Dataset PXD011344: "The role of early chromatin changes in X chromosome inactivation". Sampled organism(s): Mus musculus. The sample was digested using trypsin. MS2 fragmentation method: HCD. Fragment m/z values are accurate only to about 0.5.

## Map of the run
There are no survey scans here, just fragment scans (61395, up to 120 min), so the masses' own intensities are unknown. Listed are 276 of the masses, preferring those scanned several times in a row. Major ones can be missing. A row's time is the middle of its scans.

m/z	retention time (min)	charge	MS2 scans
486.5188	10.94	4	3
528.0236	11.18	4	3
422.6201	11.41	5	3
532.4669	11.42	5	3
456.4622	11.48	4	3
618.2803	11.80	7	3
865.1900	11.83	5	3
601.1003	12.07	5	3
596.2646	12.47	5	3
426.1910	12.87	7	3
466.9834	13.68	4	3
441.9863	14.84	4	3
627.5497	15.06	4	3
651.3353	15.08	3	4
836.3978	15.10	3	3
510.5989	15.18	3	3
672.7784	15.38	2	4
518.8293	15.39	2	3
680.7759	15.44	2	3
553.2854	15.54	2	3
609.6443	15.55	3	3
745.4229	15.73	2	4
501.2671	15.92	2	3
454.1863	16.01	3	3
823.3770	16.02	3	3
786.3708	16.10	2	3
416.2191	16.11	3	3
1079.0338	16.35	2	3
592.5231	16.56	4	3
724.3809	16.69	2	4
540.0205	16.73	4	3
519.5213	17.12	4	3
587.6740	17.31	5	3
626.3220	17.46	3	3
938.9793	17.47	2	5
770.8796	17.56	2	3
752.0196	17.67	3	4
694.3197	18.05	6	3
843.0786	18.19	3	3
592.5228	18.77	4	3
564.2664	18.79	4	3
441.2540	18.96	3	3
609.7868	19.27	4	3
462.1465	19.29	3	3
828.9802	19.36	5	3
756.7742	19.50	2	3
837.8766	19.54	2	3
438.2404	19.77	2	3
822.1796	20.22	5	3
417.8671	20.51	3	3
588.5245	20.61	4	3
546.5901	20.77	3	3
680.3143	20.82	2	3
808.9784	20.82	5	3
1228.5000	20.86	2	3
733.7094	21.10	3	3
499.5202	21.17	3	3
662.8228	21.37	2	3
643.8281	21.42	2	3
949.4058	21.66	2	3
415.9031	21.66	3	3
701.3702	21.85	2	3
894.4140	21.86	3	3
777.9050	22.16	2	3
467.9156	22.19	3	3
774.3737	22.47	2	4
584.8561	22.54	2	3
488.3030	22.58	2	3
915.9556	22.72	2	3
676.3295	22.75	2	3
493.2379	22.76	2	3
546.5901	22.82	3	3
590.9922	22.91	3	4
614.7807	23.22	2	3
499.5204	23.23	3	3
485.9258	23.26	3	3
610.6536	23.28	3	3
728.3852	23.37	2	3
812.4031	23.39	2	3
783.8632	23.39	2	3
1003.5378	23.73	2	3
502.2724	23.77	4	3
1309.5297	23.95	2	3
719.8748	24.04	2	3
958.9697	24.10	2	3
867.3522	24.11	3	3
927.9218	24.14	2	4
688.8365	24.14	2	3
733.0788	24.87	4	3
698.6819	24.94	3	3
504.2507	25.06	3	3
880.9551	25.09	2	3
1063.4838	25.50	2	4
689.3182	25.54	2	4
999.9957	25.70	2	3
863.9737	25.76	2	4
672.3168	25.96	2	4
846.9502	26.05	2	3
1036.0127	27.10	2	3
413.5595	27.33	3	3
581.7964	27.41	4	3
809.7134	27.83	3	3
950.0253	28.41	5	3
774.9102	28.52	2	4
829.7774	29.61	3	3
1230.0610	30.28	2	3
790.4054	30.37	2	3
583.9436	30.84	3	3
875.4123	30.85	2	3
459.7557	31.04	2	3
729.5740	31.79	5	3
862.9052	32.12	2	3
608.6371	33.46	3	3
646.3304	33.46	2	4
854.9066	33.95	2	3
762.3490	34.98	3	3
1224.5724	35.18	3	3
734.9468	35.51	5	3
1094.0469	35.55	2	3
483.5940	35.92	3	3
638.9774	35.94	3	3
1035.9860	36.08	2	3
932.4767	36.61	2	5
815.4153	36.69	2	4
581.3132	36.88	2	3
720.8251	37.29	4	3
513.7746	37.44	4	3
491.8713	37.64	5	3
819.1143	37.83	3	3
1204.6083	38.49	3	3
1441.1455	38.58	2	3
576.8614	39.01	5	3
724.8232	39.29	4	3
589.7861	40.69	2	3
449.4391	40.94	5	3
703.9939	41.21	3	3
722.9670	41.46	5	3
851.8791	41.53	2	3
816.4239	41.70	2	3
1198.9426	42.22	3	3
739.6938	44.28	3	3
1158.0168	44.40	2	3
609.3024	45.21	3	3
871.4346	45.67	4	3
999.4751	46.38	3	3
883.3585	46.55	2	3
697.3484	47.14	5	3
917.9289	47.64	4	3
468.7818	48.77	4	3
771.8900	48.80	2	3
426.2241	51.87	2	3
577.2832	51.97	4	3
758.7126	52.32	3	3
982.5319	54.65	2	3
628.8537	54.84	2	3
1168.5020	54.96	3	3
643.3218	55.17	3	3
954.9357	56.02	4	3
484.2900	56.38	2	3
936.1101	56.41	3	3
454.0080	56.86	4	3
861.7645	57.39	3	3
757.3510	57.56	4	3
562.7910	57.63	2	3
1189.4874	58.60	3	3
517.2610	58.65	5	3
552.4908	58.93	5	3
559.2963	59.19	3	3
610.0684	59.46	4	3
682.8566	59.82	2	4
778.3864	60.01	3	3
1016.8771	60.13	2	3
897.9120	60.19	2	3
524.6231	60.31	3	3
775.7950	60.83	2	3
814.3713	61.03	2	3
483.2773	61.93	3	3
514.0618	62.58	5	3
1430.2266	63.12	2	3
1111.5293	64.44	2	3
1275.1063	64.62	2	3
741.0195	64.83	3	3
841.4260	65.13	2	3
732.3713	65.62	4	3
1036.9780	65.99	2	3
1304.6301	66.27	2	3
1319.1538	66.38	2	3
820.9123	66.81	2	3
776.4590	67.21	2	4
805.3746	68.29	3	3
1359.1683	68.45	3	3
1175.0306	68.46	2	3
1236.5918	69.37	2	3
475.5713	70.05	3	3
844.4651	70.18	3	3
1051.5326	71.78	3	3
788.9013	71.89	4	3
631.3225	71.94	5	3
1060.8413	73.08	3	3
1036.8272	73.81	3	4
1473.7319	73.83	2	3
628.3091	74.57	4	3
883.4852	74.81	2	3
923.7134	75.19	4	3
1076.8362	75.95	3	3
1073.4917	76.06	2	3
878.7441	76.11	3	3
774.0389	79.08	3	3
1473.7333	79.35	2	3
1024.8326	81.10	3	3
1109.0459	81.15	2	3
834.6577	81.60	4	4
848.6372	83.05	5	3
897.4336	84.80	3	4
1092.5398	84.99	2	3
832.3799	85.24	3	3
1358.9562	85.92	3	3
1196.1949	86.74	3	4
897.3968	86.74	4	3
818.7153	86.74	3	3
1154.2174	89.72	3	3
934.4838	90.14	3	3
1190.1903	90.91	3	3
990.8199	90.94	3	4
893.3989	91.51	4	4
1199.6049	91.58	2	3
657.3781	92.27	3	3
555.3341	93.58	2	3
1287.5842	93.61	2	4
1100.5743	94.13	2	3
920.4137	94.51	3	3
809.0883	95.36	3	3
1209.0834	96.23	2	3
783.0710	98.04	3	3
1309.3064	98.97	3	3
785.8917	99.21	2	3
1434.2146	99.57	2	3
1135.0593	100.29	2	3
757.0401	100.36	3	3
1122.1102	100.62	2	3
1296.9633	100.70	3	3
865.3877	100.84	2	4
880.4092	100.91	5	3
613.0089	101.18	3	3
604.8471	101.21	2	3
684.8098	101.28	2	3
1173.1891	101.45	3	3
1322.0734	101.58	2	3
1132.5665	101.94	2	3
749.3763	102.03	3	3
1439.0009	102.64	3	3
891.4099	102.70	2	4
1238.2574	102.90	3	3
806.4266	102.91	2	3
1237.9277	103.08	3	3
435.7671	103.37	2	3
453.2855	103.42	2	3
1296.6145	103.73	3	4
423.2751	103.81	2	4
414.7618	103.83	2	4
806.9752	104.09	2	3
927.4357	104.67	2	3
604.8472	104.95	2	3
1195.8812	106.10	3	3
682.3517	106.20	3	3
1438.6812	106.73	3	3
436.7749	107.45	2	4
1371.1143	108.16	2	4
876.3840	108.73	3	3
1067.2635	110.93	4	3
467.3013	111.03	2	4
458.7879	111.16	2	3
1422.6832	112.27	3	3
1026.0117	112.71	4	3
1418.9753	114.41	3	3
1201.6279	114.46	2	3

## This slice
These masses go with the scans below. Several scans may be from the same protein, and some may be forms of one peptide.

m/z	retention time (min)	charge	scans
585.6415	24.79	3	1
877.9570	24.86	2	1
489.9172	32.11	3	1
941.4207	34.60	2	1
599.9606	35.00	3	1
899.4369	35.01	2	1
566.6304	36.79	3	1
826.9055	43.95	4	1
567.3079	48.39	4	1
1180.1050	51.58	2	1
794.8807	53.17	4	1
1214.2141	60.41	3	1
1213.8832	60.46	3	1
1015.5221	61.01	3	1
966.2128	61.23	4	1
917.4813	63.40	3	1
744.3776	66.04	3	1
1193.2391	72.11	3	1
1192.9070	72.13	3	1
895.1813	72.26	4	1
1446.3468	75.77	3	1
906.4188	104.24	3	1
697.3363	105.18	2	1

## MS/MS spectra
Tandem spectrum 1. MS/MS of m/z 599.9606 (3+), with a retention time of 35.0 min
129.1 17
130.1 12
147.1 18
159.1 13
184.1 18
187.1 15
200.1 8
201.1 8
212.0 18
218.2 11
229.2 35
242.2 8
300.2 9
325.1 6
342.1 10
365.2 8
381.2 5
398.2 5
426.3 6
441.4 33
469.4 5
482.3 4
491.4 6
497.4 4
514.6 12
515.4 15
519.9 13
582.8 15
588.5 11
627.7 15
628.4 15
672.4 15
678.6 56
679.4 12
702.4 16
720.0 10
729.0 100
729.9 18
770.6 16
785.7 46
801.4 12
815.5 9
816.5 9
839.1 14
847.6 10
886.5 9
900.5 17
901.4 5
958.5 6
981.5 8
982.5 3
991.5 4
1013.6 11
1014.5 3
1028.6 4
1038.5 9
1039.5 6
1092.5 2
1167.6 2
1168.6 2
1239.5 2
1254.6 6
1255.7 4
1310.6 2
Assigned peaks: y1 = 147.1, y2 = 218.2, y3 = 365.2, y8 = 981.5, y8 2+ = 491.4, y9 = 1038.5, y9 2+ = 519.9, y10 = 1167.6, y11 = 1254.6, y11 2+ = 627.7, y12 2+ = 678.6, y13 2+ = 729.0, y14 2+ = 785.7, b2 = 229.2, b3 = 342.1, y1-H2O = 129.1, y2-H2O = 200.1, y8-H2O 2+ = 482.3, y13-H2O 2+ = 720.0, b2-NH3 = 212.0, b3-NH3 = 325.1, b4-NH3 = 426.3, y8 iso1 = 982.5, y9 iso1 = 1039.5, y10 iso1 = 1168.6, y11 iso1 = 1255.7
Sequence: NNLTTSEGPKDFEFAK
How sure: 99%
Lower-ranked matches: n/a
From: Kinesin-like protein KIF14 (Kif14, L0N7N1)

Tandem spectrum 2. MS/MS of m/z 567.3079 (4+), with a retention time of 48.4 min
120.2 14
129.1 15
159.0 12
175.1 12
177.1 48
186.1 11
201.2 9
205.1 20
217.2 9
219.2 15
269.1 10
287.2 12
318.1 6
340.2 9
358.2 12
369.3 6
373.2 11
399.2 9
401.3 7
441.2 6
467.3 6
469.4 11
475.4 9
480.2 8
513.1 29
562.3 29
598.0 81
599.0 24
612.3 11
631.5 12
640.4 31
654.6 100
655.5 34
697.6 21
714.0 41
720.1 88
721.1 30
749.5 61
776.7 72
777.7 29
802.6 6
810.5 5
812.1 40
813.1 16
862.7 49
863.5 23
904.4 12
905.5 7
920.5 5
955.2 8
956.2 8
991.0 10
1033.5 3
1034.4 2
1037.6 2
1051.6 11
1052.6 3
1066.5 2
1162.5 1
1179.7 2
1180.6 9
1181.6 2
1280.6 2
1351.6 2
Assigned peaks: y1 = 175.1, y3 = 373.2, y8 2+ = 469.4, y9 2+ = 513.1, y10 2+ = 562.3, y11 2+ = 598.0, y11 3+ = 399.2, y12 2+ = 654.6, y13 2+ = 720.1, y14 2+ = 776.7, y15 2+ = 812.1, y16 2+ = 862.7, y18 2+ = 955.2, y19 2+ = 991.0, b2 = 159.0, b3 = 287.2, b4 = 358.2, y8-NH3 = 920.5, b3-H2O = 269.1, b4-H2O = 340.2, b9-H2O = 810.5, b21-H2O 2+ = 1037.6
Sequence: ASQAGQTALMLAVSHGRVDVVR
How sure: 99%
Lower-ranked matches: n/a
From: KN motif and ankyrin repeat domain-containing protein 2 (Kank2, Q8BX02)

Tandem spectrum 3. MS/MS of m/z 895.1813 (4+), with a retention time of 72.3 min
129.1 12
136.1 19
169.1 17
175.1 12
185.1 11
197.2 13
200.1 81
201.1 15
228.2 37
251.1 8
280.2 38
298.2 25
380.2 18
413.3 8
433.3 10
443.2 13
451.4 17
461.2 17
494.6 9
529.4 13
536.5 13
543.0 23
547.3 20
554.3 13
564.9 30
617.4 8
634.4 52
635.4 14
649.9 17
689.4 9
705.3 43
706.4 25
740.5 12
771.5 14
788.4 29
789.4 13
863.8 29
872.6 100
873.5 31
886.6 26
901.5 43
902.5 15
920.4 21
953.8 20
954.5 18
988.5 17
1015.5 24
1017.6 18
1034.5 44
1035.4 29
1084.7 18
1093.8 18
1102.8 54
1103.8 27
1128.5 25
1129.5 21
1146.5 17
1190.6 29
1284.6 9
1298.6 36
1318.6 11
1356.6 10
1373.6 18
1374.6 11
Assigned peaks: y1 = 175.1, y5 = 547.3, y6 = 634.4, y7 = 705.3, y9 = 920.4, y10 = 1034.5, y12 = 1190.6, y13 = 1318.6, y18 2+ = 872.6, y22 2+ = 1102.8, b2 = 228.2, b5 = 529.4, b9 = 901.5, b10 = 1015.5, b11 = 1128.5, b14 = 1373.6, y8-H2O = 788.4, b13-H2O = 1284.6, b14-NH3 = 1356.6, a2 = 200.1, Imm-Y = 136.1, y6 iso1 = 635.4, y7 iso1 = 706.4, y10 iso1 = 1035.4, b11 iso1 = 1129.5, b14 iso1 = 1374.6
Sequence: NIPGFNNSGNISSAPVTYPSIGAQGVNNTASGNNSR via the M+1 peak
How sure: 85%
Lower-ranked matches: n/a
From: ATP-dependent RNA helicase DDX42 (Ddx42, Q810A7)

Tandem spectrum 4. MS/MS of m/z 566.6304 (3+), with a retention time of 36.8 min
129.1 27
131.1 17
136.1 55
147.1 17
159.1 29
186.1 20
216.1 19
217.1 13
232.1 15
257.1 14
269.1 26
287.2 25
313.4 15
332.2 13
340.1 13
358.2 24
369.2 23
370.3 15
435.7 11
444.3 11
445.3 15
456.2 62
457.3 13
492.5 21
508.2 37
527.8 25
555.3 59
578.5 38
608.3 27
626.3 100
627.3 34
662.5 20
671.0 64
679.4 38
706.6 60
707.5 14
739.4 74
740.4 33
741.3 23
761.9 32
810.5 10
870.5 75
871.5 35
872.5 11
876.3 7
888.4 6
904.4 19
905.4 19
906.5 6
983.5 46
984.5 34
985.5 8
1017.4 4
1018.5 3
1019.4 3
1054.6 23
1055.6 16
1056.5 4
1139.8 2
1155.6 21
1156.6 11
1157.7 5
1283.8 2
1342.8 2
Compared with scan 2, this peptide measures about 568.33 Da lighter. The peaks in common include scan 2's b2, b3 and b4. Shifted by that mass, divided by the ion's charge: scan 2's y13 2+ to 435.7 (y8 2+ here), y14 2+ to 492.5 (y9 2+ here), y16 2+ to 578.5 (y11 2+ here), y18 2+ to 671.0 (y13 2+ here), y19 2+ to 706.6 (y14 2+ here).
Assigned peaks: y2 = 232.1, y3 = 369.2, y4 = 456.2, y5 = 555.3, y6 = 626.3, y7 = 739.4, y8 = 870.5, y8 2+ = 435.7, y9 = 983.5, y9 2+ = 492.5, y10 = 1054.6, y11 = 1155.6, y11 2+ = 578.5, y12 = 1283.8, y13 2+ = 671.0, y14 2+ = 706.6, b2 = 159.1, b3 = 287.2, b4 = 358.2, y6-H2O = 608.3, b3-H2O = 269.1, b4-H2O = 340.1, a2 = 131.1, y10 2+ or b11-H2O 2+ = 527.8, y4 iso1 = 457.3, y6 iso1 = 627.3, y7 iso1 = 740.4, y8 iso1 = 871.5, y9 iso1 = 984.5, y10 iso1 = 1055.6, y11 iso1 = 1156.6
Sequence: ASQAGQTALMLAVSHGR
How sure: 99%
Lower-ranked matches: n/a
From: KN motif and ankyrin repeat domain-containing protein 2 (Kank2, Q8BX02) (or a close relative)

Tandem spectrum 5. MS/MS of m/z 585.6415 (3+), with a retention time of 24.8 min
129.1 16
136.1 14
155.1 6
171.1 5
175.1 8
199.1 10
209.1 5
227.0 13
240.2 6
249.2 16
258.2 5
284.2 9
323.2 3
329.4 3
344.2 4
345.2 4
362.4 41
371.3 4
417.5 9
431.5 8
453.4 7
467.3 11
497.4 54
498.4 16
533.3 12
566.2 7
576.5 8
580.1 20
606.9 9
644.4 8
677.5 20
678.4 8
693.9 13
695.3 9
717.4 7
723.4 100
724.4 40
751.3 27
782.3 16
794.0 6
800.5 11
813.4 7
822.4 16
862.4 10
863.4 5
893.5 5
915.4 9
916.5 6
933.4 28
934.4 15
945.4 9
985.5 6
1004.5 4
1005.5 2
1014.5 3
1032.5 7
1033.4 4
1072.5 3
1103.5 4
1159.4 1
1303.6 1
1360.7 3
Assigned peaks: y1 = 175.1, y4 = 497.4, y4 2+ = 249.2, y6 = 723.4, y6 2+ = 362.4, y7 = 822.4, y8 = 893.5, y11 2+ = 606.9, b8 = 862.4, b9 = 933.4, b9 2+ = 467.3, b10 = 1032.5, b2-H2O = 199.1, b9-H2O = 915.4, b10-H2O = 1014.5, b15-NH3 2+ or b15-H2O 2+ = 782.3, y4 iso1 = 498.4, y6 iso1 = 724.4, b8 iso1 = 863.4, b9-H2O iso1 = 916.5, b9 iso1 = 934.4, b10 iso1 = 1033.4
Sequence: TDKTPDGFAVPEPPKR
How sure: 99%
Lower-ranked matches: n/a
From: ATP-dependent RNA helicase DDX42 (Ddx42, Q810A7)

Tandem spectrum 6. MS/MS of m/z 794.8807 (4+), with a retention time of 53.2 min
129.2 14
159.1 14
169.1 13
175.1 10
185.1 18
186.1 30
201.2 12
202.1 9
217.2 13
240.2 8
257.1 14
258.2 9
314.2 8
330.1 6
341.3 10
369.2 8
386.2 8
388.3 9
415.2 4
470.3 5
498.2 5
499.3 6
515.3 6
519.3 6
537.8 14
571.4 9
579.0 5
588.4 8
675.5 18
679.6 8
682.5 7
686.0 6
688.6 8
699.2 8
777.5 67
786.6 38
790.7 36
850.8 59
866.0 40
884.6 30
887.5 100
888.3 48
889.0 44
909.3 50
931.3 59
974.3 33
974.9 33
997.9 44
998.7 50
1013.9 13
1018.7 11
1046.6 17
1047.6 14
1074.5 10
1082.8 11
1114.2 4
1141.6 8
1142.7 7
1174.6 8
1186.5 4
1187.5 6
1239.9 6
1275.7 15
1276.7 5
Assigned peaks: y1 = 175.1, y4 = 519.3, y9 = 1074.5, y9 2+ = 537.8, y10 = 1187.5, y18 2+ = 1018.7, y19 2+ = 1082.8, y22 2+ = 1239.9, y23 3+ = 850.8, y25 3+ = 931.3, y26 3+ = 974.3, y27 3+ = 997.9, b2 = 186.1, b3 = 257.1, b3 2+ = 129.2, b4 = 386.2, b5 = 515.3, b7 = 699.2, b11 = 1141.6, b11 2+ = 571.4, b2-NH3 = 169.1, b3-NH3 = 240.2, b4-NH3 = 369.2, b5-NH3 = 498.2, prec-H2O 4+ = 790.7, b11 iso1 = 1142.7
Sequence: ANAEELASNLKQEGHNLGLLHGDMDQSER
How sure: 99%
Lower-ranked matches: n/a
From: ATP-dependent RNA helicase DDX42 (Ddx42, Q810A7)

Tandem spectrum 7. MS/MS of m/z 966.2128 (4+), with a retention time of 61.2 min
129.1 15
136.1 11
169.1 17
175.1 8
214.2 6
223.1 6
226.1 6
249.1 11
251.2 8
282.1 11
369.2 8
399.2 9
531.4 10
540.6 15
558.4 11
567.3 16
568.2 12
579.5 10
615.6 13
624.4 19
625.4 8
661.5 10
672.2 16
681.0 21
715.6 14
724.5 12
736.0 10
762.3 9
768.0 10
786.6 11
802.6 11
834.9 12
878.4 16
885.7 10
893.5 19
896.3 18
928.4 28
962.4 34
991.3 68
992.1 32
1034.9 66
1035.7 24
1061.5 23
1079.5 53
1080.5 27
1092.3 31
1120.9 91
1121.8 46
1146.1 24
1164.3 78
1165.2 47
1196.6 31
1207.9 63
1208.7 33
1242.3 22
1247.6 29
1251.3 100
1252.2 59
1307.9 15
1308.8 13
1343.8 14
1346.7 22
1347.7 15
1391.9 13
Assigned peaks: y13 2+ = 736.0, y16 2+ = 893.5, y19 2+ = 1034.9, y20 2+ = 1092.3, y21 2+ = 1120.9, y22 2+ = 1164.3, y23 2+ = 1207.9, y24 2+ = 1251.3, y24 3+ = 834.9, y26 2+ = 1343.8, y26 3+ = 896.3, b6 = 558.4, b8 = 762.3, b11 = 1079.5, b11 2+ = 540.6, b13 = 1247.6, b13 2+ = 624.4, b14 2+ = 681.0, b15 2+ = 724.5, b16 2+ = 768.0, b25 2+ = 1196.6, y1-H2O = 129.1, b4-NH3 = 369.2, b11-H2O = 1061.5, Imm-Y = 136.1, b11 iso1 = 1080.5
Sequence: KEAGGDFGSETPALSSSGDSPVN(+0.98)SLSTTEDTYRVSLAK
How sure: 65%
Lower-ranked matches: KEAGGDFGSETPALSSSGDSPVNSLSTTEDTYRVSLAK via the M+1 peak 15%
A deamidated peptide is hard to tell from a heavier isotope of the unmodified one.
From: Protein TANC1 (Tanc1, Q0VGY8), if the peptide is right

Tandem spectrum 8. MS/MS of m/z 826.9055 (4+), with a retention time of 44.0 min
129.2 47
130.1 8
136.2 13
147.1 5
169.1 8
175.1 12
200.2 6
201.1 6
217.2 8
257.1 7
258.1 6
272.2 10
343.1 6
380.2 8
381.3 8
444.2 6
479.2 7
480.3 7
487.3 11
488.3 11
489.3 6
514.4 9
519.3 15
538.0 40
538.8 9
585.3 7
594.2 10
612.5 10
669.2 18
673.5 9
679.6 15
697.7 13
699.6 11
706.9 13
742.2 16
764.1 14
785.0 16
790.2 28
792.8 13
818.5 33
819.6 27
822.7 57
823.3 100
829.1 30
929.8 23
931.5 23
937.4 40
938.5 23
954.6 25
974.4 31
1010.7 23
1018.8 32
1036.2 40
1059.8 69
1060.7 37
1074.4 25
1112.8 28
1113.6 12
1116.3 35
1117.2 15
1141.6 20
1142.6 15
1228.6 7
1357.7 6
Against scan 6, the neutral mass is about 128.10 Da heavier. The peaks in common include scan 6's y1, y4, y9, y9 2+, y18 2+ and y25 3+. Moved by the same mass: scan 6's b4 to 514.4 (b5 here).
Assigned peaks: y1 = 175.1, y4 = 519.3, y8 = 937.4, y9 = 1074.4, y9 2+ = 538.0, y12 = 1357.7, y17 2+ = 954.6, y18 2+ = 1018.8, y25 3+ = 931.5, y28 3+ = 1036.2, b2 = 200.2, b5 = 514.4, b11 = 1141.6, b13 2+ = 699.6, b14 2+ = 764.1, b17 3+ = 612.5, b19 3+ = 669.2, b20 3+ = 706.9, b21 2+ = 1116.3, b22 3+ = 790.2, b26 3+ = 929.8, y12 2+ or y18 3+ = 679.6, b15 2+ or y14 2+ = 792.8, b18 2+ or y26 3+ = 974.4, b20 2+ or y29 3+ = 1059.8, prec-H2O 4+ = 822.7, y8 iso1 = 938.5, b11 iso1 = 1142.6
Sequence: KANAEELASNLKQEGHNLGLLHGDMDQSER
How sure: 99%
Lower-ranked matches: n/a
From: ATP-dependent RNA helicase DDX42 (Ddx42, Q810A7)

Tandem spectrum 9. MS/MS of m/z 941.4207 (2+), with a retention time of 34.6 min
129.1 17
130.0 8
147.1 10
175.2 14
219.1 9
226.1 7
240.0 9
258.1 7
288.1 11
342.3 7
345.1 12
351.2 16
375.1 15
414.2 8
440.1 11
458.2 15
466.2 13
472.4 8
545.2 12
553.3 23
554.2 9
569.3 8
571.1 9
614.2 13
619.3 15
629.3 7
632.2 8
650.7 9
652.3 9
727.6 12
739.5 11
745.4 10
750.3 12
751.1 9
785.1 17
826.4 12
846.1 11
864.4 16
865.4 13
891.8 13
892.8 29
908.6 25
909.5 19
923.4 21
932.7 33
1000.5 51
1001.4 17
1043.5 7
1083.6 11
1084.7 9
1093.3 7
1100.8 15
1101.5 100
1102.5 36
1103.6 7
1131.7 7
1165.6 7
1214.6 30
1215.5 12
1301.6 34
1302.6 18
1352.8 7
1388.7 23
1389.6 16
Assigned peaks: y1 = 147.1, y3 = 351.2, y4 = 466.2, y5 = 553.3, y6 = 652.3, y7 = 739.5, y8 = 826.4, y10 = 1000.5, y11 = 1101.5, y12 = 1214.6, y13 = 1301.6, y14 = 1388.7, y15 2+ = 745.4, b2 = 219.1, y1-H2O = 129.1, b3-H2O = 288.1, b4-H2O = 375.1, b9-H2O = 864.4, prec-H2O 2+ = 932.7, y5 iso1 = 554.2, y10 iso1 = 1001.4, y11 iso1 = 1102.5, y12 iso1 = 1215.5, y13 iso1 = 1302.6, y14 iso1 = 1389.6
Sequence: MSSSTSSLTSSSSVSDGFK
How sure: 99%
Lower-ranked matches: n/a
From: Protein TANC1 (Tanc1, Q0VGY8)

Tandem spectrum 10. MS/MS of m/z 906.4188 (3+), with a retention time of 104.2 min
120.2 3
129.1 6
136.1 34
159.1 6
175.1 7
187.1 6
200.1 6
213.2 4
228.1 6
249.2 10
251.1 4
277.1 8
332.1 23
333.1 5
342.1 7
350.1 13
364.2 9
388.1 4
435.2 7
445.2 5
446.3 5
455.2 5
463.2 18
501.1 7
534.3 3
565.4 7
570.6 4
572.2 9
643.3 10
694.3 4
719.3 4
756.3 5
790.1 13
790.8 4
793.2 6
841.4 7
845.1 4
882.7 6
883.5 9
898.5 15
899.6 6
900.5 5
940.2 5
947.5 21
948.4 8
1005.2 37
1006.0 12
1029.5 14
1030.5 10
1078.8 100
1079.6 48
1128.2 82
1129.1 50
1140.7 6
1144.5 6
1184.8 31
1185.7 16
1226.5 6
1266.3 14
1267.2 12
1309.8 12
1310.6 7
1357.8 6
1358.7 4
Assigned peaks: y1 = 175.1, y4 = 565.4, y5 = 694.3, y6 = 841.4, y7 = 898.5, y8 = 1029.5, y9 = 1144.5, y12 2+ = 790.1, y15 2+ = 947.5, y16 2+ = 1005.2, y17 2+ = 1078.8, y18 2+ = 1128.2, y19 2+ = 1184.8, y20 2+ = 1266.3, y21 2+ = 1309.8, b2 = 187.1, b3 = 350.1, b4 = 463.2, b14 2+ = 845.1, b3-H2O = 332.1, b4-H2O = 445.2, a2 = 159.1, a4 = 435.2, Imm-F = 120.2, Imm-Y = 136.1, y7 iso1 = 899.6, y8 iso1 = 1030.5
Sequence: VSYLVFDEADRMFDMGFEYQVR
How sure: 99%
Lower-ranked matches: n/a
From: ATP-dependent RNA helicase DDX42 (Ddx42, Q810A7)

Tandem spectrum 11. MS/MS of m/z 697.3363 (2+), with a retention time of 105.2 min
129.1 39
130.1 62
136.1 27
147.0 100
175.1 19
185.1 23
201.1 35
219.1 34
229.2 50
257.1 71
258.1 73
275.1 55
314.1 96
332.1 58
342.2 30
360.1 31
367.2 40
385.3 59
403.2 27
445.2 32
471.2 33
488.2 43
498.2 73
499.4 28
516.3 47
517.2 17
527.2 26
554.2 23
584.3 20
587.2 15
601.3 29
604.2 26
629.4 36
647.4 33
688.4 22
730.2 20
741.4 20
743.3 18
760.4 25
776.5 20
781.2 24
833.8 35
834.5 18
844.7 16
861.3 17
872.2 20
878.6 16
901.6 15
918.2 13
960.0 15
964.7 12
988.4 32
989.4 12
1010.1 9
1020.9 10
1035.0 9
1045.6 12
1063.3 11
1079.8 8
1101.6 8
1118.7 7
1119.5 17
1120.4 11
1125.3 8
Assigned peaks: y1 = 147.0, y2 = 275.1, b2 = 219.1, b3 = 332.1, b4 = 445.2, b5 = 516.3, b6 = 647.4, b7 = 760.4, b9 = 988.4, b10 = 1119.5, y1-H2O = 129.1, y2-H2O = 257.1, y7-NH3 = 861.3, b2-H2O = 201.1, b3-H2O = 314.1, b5-H2O = 498.2, prec-H2O 2+ = 688.4, b5-H2O iso1 = 499.4, b5 iso1 = 517.2, b9 iso1 = 989.4, b10 iso1 = 1120.4
Sequence: MSILAMINNMQQ
How sure: 99%
Lower-ranked matches: n/a
From: CCR4-NOT transcription complex subunit 8 (Cnot8, Q9D8X5)

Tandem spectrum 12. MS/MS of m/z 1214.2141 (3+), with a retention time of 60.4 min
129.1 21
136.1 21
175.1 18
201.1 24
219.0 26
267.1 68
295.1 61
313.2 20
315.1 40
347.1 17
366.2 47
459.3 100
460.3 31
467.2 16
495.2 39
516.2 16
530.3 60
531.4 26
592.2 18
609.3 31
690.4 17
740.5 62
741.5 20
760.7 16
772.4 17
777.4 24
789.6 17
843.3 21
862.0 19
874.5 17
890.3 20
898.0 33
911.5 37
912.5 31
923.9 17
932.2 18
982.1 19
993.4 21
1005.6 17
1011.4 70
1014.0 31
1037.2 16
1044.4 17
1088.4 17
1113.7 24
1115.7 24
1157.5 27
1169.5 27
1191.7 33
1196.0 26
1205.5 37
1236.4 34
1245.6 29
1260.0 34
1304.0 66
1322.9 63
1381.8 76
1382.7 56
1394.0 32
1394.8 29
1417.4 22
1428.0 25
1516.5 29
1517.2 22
Assigned peaks: y4 = 459.3, y5 = 530.3, y7 = 740.5, y9 = 911.5, y11 = 1113.7, y16 2+ = 874.5, y17 2+ = 932.2, y23 2+ = 1304.0, y25 2+ = 1381.8, y26 2+ = 1417.4, y28 2+ = 1516.5, y28 3+ = 1011.4, b2 = 295.1, b3 = 366.2, b4 = 495.2, b5 = 609.3, b25 2+ = 1394.0, y1-H2O = 129.1, b5-NH3 = 592.2, a2 = 267.1, a4 = 467.2, Imm-Y = 136.1, y4 iso1 = 460.3, y5 iso1 = 531.4, y7 iso1 = 741.5
Sequence: YMAENPTAGVVQEEEEDNLEYDSDGNPIAPSKK via the M+1 peak
How sure: 80%
Lower-ranked matches: YMAENPTAGVVQ(+0.98)EEEEDNLEYDSDGNPIAPSKK 5%
A deamidated peptide is hard to tell from a heavier isotope of the unmodified one.
From: ATP-dependent RNA helicase DDX42 (Ddx42, Q810A7)

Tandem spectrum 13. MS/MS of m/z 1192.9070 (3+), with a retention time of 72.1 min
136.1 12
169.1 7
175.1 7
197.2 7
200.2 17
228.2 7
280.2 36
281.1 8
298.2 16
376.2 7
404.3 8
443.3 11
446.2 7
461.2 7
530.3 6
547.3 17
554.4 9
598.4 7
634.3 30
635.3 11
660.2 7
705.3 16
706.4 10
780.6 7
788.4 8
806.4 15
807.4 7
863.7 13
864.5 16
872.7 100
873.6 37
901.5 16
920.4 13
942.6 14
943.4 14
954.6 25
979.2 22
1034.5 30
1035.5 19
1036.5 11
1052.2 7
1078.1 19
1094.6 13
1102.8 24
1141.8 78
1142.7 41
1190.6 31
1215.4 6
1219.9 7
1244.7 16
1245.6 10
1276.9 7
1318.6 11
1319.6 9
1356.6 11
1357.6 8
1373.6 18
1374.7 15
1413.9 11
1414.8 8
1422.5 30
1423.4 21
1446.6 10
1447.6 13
Assigned peaks: y1 = 175.1, y3 = 376.2, y5 = 547.3, y6 = 634.3, y7 = 705.3, y8 = 806.4, y9 = 920.4, y10 = 1034.5, y12 = 1190.6, y13 = 1318.6, y15 = 1446.6, y16 2+ = 780.6, y18 2+ = 872.7, y22 2+ = 1102.8, b2 = 228.2, b9 = 901.5, b14 = 1373.6, b22 2+ = 1094.6, y5-NH3 = 530.3, y8-H2O = 788.4, b14-NH3 = 1356.6, a2 = 200.2, Imm-Y = 136.1, y6 iso1 = 635.3, y8 iso1 = 807.4, y10 iso1 = 1035.5, y13 iso1 = 1319.6, b14-NH3 iso1 = 1357.6, b14 iso1 = 1374.7
Sequence: NIPGFNNSGNISSAPVTYPSIGAQGVNNTASGNNSR
How sure: 90%
Lower-ranked matches: n/a
From: ATP-dependent RNA helicase DDX42 (Ddx42, Q810A7)

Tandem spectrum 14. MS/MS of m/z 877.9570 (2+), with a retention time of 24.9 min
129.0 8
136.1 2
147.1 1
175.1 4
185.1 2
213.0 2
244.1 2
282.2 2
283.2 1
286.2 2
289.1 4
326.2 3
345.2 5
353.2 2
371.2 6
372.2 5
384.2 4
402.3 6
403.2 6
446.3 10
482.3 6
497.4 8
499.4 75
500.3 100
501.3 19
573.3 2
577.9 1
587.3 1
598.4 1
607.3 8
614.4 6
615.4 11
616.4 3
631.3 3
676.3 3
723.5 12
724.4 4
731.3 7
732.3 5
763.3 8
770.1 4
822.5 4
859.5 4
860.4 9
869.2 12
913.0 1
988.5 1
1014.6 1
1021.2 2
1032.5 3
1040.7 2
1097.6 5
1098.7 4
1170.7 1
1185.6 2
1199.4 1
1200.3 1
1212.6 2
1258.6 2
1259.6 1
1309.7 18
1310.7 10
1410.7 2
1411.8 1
Same neutral mass as scan 5, in a different charge state and at about the same time. Shared peaks include scan 5's b10, y1, y4, y6, y7 and y11 2+.
Assigned peaks: y1 = 175.1, y4 = 497.4, y6 = 723.5, y7 = 822.5, y10 = 1097.6, y11 2+ = 607.3, y12 = 1309.7, y14 2+ = 770.1, b3 = 345.2, b4 = 446.3, b10 = 1032.5, b12 = 1258.6, prec-H2O 2+ = 869.2, y6 iso1 = 724.4, y10 iso1 = 1098.7, b12 iso1 = 1259.6, y12 iso1 = 1310.7
Sequence: TDKTPDGFAVPEPPKR
How sure: 99%
Lower-ranked matches: n/a
From: ATP-dependent RNA helicase DDX42 (Ddx42, Q810A7)

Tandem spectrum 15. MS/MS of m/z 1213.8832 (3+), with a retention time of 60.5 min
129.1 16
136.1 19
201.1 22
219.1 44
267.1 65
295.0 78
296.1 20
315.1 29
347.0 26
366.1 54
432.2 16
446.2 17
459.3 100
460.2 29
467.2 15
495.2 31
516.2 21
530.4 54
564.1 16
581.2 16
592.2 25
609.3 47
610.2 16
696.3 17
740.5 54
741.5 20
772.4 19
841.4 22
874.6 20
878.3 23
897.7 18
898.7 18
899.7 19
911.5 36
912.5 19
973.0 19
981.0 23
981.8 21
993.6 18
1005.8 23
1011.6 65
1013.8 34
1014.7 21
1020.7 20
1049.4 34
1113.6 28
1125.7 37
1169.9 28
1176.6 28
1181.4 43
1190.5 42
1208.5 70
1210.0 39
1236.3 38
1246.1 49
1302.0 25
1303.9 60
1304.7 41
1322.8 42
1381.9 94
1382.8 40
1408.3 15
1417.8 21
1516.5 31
Assigned peaks: y4 = 459.3, y5 = 530.4, y7 = 740.5, y9 = 911.5, y11 = 1113.6, y16 2+ = 874.6, y20 2+ = 1125.7, y23 2+ = 1303.9, y25 2+ = 1381.9, y28 2+ = 1516.5, y29 3+ = 1049.4, b2 = 295.0, b3 = 366.1, b4 = 495.2, b5 = 609.3, b8 = 878.3, y1-H2O = 129.1, y26-H2O 2+ = 1408.3, b5-NH3 = 592.2, a2 = 267.1, a4 = 467.2, a5 = 581.2, Imm-Y = 136.1, y4 iso1 = 460.2, b5 iso1 = 610.2, y7 iso1 = 741.5, y9 iso1 = 912.5
Sequence: YMAENPTAGVVQEEEEDNLEYDSDGNPIAPSKK
How sure: 90%
Lower-ranked matches: n/a
From: ATP-dependent RNA helicase DDX42 (Ddx42, Q810A7)

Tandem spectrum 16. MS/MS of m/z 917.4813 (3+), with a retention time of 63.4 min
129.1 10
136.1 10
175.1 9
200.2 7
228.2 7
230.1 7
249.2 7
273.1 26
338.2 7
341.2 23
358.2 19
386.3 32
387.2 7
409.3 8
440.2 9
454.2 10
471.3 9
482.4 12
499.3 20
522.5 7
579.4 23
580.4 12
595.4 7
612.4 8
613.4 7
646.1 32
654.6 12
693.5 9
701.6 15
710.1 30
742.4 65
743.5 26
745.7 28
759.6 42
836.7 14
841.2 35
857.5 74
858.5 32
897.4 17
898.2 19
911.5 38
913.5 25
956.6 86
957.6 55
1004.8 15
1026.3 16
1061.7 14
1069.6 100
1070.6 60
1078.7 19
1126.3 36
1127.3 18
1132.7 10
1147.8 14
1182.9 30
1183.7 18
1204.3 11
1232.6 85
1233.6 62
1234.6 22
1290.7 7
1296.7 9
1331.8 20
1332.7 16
Assigned peaks: y1 = 175.1, y2 = 338.2, y3 = 409.3, y4 = 522.5, y5 = 579.4, y6 = 742.4, y7 = 857.5, y8 = 956.6, y9 = 1069.6, y10 = 1232.6, y11 = 1331.8, y14 2+ = 836.7, y17 2+ = 1026.3, y19 2+ = 1126.3, y20 2+ = 1182.9, y22 2+ = 1296.7, b3 = 273.1, b4 = 386.3, b5 = 499.3, b6 = 612.4, b10 = 1078.7, b12 = 1290.7, b12 2+ = 646.1, b13 2+ = 710.1, b14 2+ = 759.6, b15 2+ = 841.2, b16 2+ = 897.4, b18 2+ = 1004.8, b5-NH3 = 482.4, b6-NH3 = 595.4, a4 = 358.2, a5 = 471.3, prec-H2O 3+ = 911.5, Imm-Y = 136.1, b4 iso1 = 387.2, y6 iso1 = 743.5, y7 iso1 = 858.5, y9 iso1 = 1070.6, y10 iso1 = 1233.6, y11 iso1 = 1332.7
Sequence: ASNLLLSHKNPDQVYLVDYGLAYR via the M+1 peak
How sure: 90%
Lower-ranked matches: n/a
From: Serine/threonine-protein kinase VRK1 (Vrk1, Q80X41)

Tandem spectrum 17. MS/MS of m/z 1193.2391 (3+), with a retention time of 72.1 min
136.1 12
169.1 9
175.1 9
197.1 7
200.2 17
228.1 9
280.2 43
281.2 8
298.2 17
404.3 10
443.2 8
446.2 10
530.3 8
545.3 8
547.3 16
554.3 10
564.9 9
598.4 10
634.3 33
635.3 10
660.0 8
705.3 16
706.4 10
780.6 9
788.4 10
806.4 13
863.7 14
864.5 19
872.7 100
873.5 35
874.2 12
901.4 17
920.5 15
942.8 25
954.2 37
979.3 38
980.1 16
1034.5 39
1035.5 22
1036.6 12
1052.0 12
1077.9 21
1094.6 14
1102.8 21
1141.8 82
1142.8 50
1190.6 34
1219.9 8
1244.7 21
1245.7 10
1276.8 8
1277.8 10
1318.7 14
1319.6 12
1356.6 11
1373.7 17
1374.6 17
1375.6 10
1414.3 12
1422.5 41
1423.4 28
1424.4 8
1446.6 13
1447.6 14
Assigned peaks: y1 = 175.1, y5 = 547.3, y6 = 634.3, y7 = 705.3, y8 = 806.4, y9 = 920.5, y10 = 1034.5, y12 = 1190.6, y13 = 1318.7, y13 2+ = 660.0, y15 = 1446.6, y16 2+ = 780.6, y18 2+ = 872.7, y19 2+ = 954.2, y22 2+ = 1102.8, b2 = 228.1, b9 = 901.4, b14 = 1373.7, b22 2+ = 1094.6, y5-NH3 = 530.3, y8-H2O = 788.4, b14-NH3 = 1356.6, a2 = 200.2, Imm-Y = 136.1, y6 iso1 = 635.3, y10 iso1 = 1035.5, y13 iso1 = 1319.6, b14 iso1 = 1374.6, y15 iso1 = 1447.6
Sequence: NIPGFNNSGNISSAPVTYPSIGAQGVNNTASGNNSR via the M+1 peak
How sure: 80%
Lower-ranked matches: n/a
From: ATP-dependent RNA helicase DDX42 (Ddx42, Q810A7), if the peptide is right

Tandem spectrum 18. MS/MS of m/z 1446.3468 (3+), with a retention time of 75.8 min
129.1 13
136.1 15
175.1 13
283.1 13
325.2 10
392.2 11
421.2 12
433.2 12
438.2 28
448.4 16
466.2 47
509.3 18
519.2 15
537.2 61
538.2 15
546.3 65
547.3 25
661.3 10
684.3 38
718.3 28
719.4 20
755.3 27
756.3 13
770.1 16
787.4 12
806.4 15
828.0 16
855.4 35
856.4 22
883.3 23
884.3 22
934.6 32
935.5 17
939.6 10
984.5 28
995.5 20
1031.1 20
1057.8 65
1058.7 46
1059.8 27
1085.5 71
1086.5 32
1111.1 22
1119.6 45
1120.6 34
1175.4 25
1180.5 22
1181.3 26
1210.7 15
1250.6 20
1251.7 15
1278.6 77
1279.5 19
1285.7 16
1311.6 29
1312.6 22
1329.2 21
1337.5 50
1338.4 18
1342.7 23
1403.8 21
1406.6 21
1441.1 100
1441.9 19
Assigned peaks: y1 = 175.1, y4 = 433.2, y5 = 546.3, y6 = 661.3, y7 = 718.3, y8 = 855.4, y9 = 984.5, y10 = 1085.5, y12 = 1311.6, y14 2+ = 770.1, y21 3+ = 787.4, b5 = 466.2, b6 = 537.2, b7 = 684.3, b8 = 755.3, b13 = 1406.6, b21 2+ = 1175.4, b24 2+ = 1342.7, b6-H2O = 519.2, a5 = 438.2, y21 2+ or y11-H2O = 1180.5, Imm-Y = 136.1, b6 iso1 = 538.2, y5 iso1 = 547.3, b8 iso1 = 756.3, y8 iso1 = 856.4, y10 iso1 = 1086.5, y12 iso1 = 1312.6
Sequence: EGAAHAFAQYNMDQFTPVKIEGYDDQVLITEHGDLGNSR
How sure: 99%
Lower-ranked matches: n/a
From: F-actin-capping protein subunit alpha-1 (Capza1, P47753)

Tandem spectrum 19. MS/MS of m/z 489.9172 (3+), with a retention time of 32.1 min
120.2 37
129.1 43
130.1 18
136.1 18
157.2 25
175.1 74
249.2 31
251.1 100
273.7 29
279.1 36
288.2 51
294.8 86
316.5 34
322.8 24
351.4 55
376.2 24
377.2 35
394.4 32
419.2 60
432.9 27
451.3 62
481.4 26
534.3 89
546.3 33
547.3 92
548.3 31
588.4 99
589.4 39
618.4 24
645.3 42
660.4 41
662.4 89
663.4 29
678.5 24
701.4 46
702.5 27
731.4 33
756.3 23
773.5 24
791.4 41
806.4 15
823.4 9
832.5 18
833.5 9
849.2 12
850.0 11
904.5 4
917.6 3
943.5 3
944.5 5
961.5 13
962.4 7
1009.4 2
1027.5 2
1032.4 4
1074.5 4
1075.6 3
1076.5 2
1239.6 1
Assigned peaks: y1 = 175.1, y2 = 288.2, y3 = 419.2, y4 = 534.3, y5 = 662.4, y6 = 791.4, y7 = 904.5, y8 = 961.5, y8 2+ = 481.4, y9 = 1074.5, b7 = 806.4, y1-H2O = 157.2, y8-H2O = 943.5, y8-NH3 = 944.5, b3-H2O = 376.2, b3-NH3 = 377.2, b5-H2O = 546.3, b5-NH3 = 547.3, b5-H2O 2+ = 273.7, b8-NH3 = 917.6, b9-NH3 = 1032.4, b5-NH3 iso1 = 548.3, y5 iso1 = 663.4, y8 iso1 = 962.4
Sequence: QQHLGLEQDMLR
How sure: 99%
Lower-ranked matches: n/a
From: Serine/threonine-protein kinase VRK1 (Vrk1, Q80X41)

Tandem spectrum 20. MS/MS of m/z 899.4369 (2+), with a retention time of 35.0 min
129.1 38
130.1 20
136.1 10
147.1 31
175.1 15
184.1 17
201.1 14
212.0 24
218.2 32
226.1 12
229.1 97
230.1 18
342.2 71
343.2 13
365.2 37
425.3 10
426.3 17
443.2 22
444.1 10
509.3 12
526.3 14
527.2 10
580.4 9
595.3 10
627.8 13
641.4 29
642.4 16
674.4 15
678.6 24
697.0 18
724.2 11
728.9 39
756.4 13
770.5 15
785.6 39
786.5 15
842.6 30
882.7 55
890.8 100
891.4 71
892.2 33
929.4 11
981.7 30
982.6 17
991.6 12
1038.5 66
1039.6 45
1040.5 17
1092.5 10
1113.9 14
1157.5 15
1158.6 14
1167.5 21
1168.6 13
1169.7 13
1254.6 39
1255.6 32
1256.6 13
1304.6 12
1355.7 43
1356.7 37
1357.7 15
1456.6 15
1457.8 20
The same neutral mass as scan 1, in a different charge state and at about the same time. Shared peaks include scan 1's y8, y9, y10, y11, y11 2+, y12 2+, y13 2+ and y14 2+.
Assigned peaks: y1 = 147.1, y2 = 218.2, y3 = 365.2, y5 = 641.4, y6 = 756.4, y8 = 981.7, y9 = 1038.5, y10 = 1167.5, y11 = 1254.6, y11 2+ = 627.8, y12 = 1355.7, y12 2+ = 678.6, y13 = 1456.6, y13 2+ = 728.9, y14 2+ = 785.6, y15 2+ = 842.6, b2 = 229.1, b3 = 342.2, b4 = 443.2, b11 = 1157.5, b12 = 1304.6, y1-H2O = 129.1, b2-NH3 = 212.0, b4-H2O = 425.3, b4-NH3 = 426.3, b5-H2O = 526.3, a2 = 201.1, prec-H2O 2+ = 890.8, y5 iso1 = 642.4, y8 iso1 = 982.6, y9 iso1 = 1039.6, b11 iso1 = 1158.6, y10 iso1 = 1168.6, y11 iso1 = 1255.6, y12 iso1 = 1356.7
Sequence: NNLTTSEGPKDFEFAK
How sure: 99%
Lower-ranked matches: n/a
From: Kinesin-like protein KIF14 (Kif14, L0N7N1)

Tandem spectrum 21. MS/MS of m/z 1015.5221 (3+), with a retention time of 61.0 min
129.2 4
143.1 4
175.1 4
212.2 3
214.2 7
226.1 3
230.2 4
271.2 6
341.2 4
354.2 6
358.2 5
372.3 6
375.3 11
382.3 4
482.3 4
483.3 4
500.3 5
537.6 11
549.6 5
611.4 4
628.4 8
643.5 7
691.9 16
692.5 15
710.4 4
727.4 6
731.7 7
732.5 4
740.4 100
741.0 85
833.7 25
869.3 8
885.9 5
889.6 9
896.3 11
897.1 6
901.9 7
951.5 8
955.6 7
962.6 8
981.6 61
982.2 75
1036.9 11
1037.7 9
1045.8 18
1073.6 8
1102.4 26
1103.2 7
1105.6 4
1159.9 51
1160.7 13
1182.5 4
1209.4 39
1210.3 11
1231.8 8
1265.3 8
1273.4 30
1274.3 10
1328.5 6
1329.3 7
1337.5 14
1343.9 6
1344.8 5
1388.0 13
Assigned peaks: y1 = 175.1, y3 = 375.3, y9 = 1073.6, y9 2+ = 537.6, y11 2+ = 643.5, y13 2+ = 740.4, y14 2+ = 833.7, y15 2+ = 869.3, y17 2+ = 981.6, y18 2+ = 1045.8, y19 2+ = 1102.4, y20 2+ = 1159.9, y21 2+ = 1209.4, y22 2+ = 1273.4, y23 2+ = 1337.5, y24 2+ = 1388.0, b2 = 143.1, b3 = 271.2, b4 = 372.3, b5 = 500.3, b6 = 628.4, y3-NH3 = 358.2, b4-H2O = 354.2, b5-H2O = 482.3, b6-NH3 = 611.4, b7-NH3 = 710.4, b19 2+ or y18-H2O 2+ = 1036.9
Sequence: AAQTQQVDLQPQAWPPPDTQVRVDTVR
How sure: 99%
Lower-ranked matches: n/a
From: KN motif and ankyrin repeat domain-containing protein 2 (Kank2, Q8BX02)

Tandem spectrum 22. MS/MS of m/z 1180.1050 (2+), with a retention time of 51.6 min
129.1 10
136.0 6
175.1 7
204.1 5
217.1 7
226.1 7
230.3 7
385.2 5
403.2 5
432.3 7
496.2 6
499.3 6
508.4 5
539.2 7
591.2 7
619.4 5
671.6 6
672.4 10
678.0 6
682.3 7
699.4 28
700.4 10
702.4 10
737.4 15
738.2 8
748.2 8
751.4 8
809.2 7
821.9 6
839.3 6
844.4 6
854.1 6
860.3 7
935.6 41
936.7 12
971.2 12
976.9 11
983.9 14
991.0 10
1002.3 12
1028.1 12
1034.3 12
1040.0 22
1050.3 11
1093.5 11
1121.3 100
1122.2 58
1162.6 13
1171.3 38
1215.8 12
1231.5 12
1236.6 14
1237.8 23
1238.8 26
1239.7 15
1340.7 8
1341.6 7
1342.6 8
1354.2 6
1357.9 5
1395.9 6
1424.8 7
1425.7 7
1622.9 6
Assigned peaks: y1 = 175.1, y4 = 432.3, y7 = 699.4, y10 = 983.9, y14 = 1424.8, y16 = 1622.9, b4 = 508.4, b6 = 737.4, b8 = 935.6, b21 2+ = 1093.5, y7-NH3 = 682.3, b5-H2O = 591.2, prec-H2O 2+ = 1171.3, Imm-Y = 136.0, y7 iso1 = 700.4, b6 iso1 = 738.2, b8 iso1 = 936.7, y14 iso1 = 1425.7
Sequence: KSEYTQPTPIQCQGVPVALSGR
How sure: 90%
Lower-ranked matches: n/a
From: ATP-dependent RNA helicase DDX42 (Ddx42, Q810A7)

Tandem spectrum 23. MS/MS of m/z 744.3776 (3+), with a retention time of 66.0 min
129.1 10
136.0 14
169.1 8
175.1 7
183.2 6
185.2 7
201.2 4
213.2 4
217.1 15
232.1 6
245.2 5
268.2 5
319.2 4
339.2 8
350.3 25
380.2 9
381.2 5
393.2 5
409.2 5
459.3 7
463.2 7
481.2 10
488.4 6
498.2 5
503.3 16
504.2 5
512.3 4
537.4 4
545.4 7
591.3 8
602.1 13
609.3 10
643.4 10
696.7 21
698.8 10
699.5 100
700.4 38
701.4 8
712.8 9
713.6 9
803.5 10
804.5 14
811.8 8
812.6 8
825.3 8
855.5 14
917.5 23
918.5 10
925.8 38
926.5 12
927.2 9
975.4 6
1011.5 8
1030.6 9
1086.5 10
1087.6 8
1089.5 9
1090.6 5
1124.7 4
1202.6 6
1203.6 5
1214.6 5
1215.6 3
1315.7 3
Relative to scan 22, the neutral mass is about 128.08 Da lighter. Shared peaks include scan 22's y1 and y7. Shifted by that mass: scan 22's b4 to 380.2 (b3 here), b6 to 609.3 (b5 here), y10 to 855.5 (y9 here).
Assigned peaks: y1 = 175.1, y2 = 232.1, y3 = 319.2, y5 = 503.3, y7 = 699.5, y7 2+ = 350.3, y9 = 855.5, y11 = 1086.5, y12 = 1214.6, y14 2+ = 712.8, b2 = 217.1, b3 = 380.2, b4 = 481.2, b5 = 609.3, y18-H2O 2+ = 917.5, b4-H2O = 463.2, b5-H2O = 591.3, Imm-Y = 136.0, y5 iso1 = 504.2, y7 iso1 = 700.4, y11 iso1 = 1087.6, y12 iso1 = 1215.6
Sequence: SEYTQPTPIQCQGVPVALSGR
How sure: 99%
Lower-ranked matches: n/a
From: ATP-dependent RNA helicase DDX42 (Ddx42, Q810A7)

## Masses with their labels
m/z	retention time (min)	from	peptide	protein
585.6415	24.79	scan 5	TDKTPDGFAVPEPPKR	Ddx42
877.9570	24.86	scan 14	TDKTPDGFAVPEPPKR	Ddx42
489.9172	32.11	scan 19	QQHLGLEQDMLR	Vrk1
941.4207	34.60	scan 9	MSSSTSSLTSSSSVSDGFK	Tanc1
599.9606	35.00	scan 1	NNLTTSEGPKDFEFAK	Kif14
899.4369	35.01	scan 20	NNLTTSEGPKDFEFAK	Kif14
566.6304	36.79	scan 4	ASQAGQTALMLAVSHGR	Kank2 (or a close relative)
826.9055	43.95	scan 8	KANAEELASNLKQEGHNLGLLHGDMDQSER	Ddx42
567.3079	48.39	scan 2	ASQAGQTALMLAVSHGRVDVVR	Kank2
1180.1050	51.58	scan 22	KSEYTQPTPIQCQGVPVALSGR	Ddx42
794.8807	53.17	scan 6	ANAEELASNLKQEGHNLGLLHGDMDQSER	Ddx42
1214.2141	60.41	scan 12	YMAENPTAGVVQEEEEDNLEYDSDGNPIAPSKK via the M+1 peak (uncertain)	Ddx42
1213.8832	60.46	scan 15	YMAENPTAGVVQEEEEDNLEYDSDGNPIAPSKK	Ddx42
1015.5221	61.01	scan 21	AAQTQQVDLQPQAWPPPDTQVRVDTVR	Kank2
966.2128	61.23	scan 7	KEAGGDFGSETPALSSSGDSPVN(+0.98)SLSTTEDTYRVSLAK (uncertain)	Tanc1, if the peptide is right
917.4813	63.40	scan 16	ASNLLLSHKNPDQVYLVDYGLAYR via the M+1 peak	Vrk1
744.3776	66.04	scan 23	SEYTQPTPIQCQGVPVALSGR	Ddx42
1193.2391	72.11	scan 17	NIPGFNNSGNISSAPVTYPSIGAQGVNNTASGNNSR via the M+1 peak (uncertain)	Ddx42, if the peptide is right
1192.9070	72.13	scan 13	NIPGFNNSGNISSAPVTYPSIGAQGVNNTASGNNSR	Ddx42
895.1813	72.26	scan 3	NIPGFNNSGNISSAPVTYPSIGAQGVNNTASGNNSR via the M+1 peak	Ddx42
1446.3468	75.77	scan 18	EGAAHAFAQYNMDQFTPVKIEGYDDQVLITEHGDLGNSR	Capza1
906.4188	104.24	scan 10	VSYLVFDEADRMFDMGFEYQVR	Ddx42
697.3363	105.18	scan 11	MSILAMINNMQQ	Cnot8

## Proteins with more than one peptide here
- Scans 2, 4 and 21: 3 peptides of KN motif and ankyrin repeat domain-containing protein 2 (Kank2, Q8BX02). These scans cover residues 307-333 and 727-748 of its 843 residues. 1 of the peptides could also come from a close relative.
- Scans 3, 5, 6, 8, 10, 12, 13, 14, 15, 22 and 23: 8 peptides of ATP-dependent RNA helicase DDX42 (Ddx42, Q810A7). These scans cover residues 163-195, 270-291, 401-422, 508-537, 763-798 and 907-922 of its 929 residues. Scan 17 may belong here too.
- Scans 16 and 19: 2 peptides of Serine/threonine-protein kinase VRK1 (Vrk1, Q80X41). These scans cover residues 180-203 and 415-426 of its 440 residues.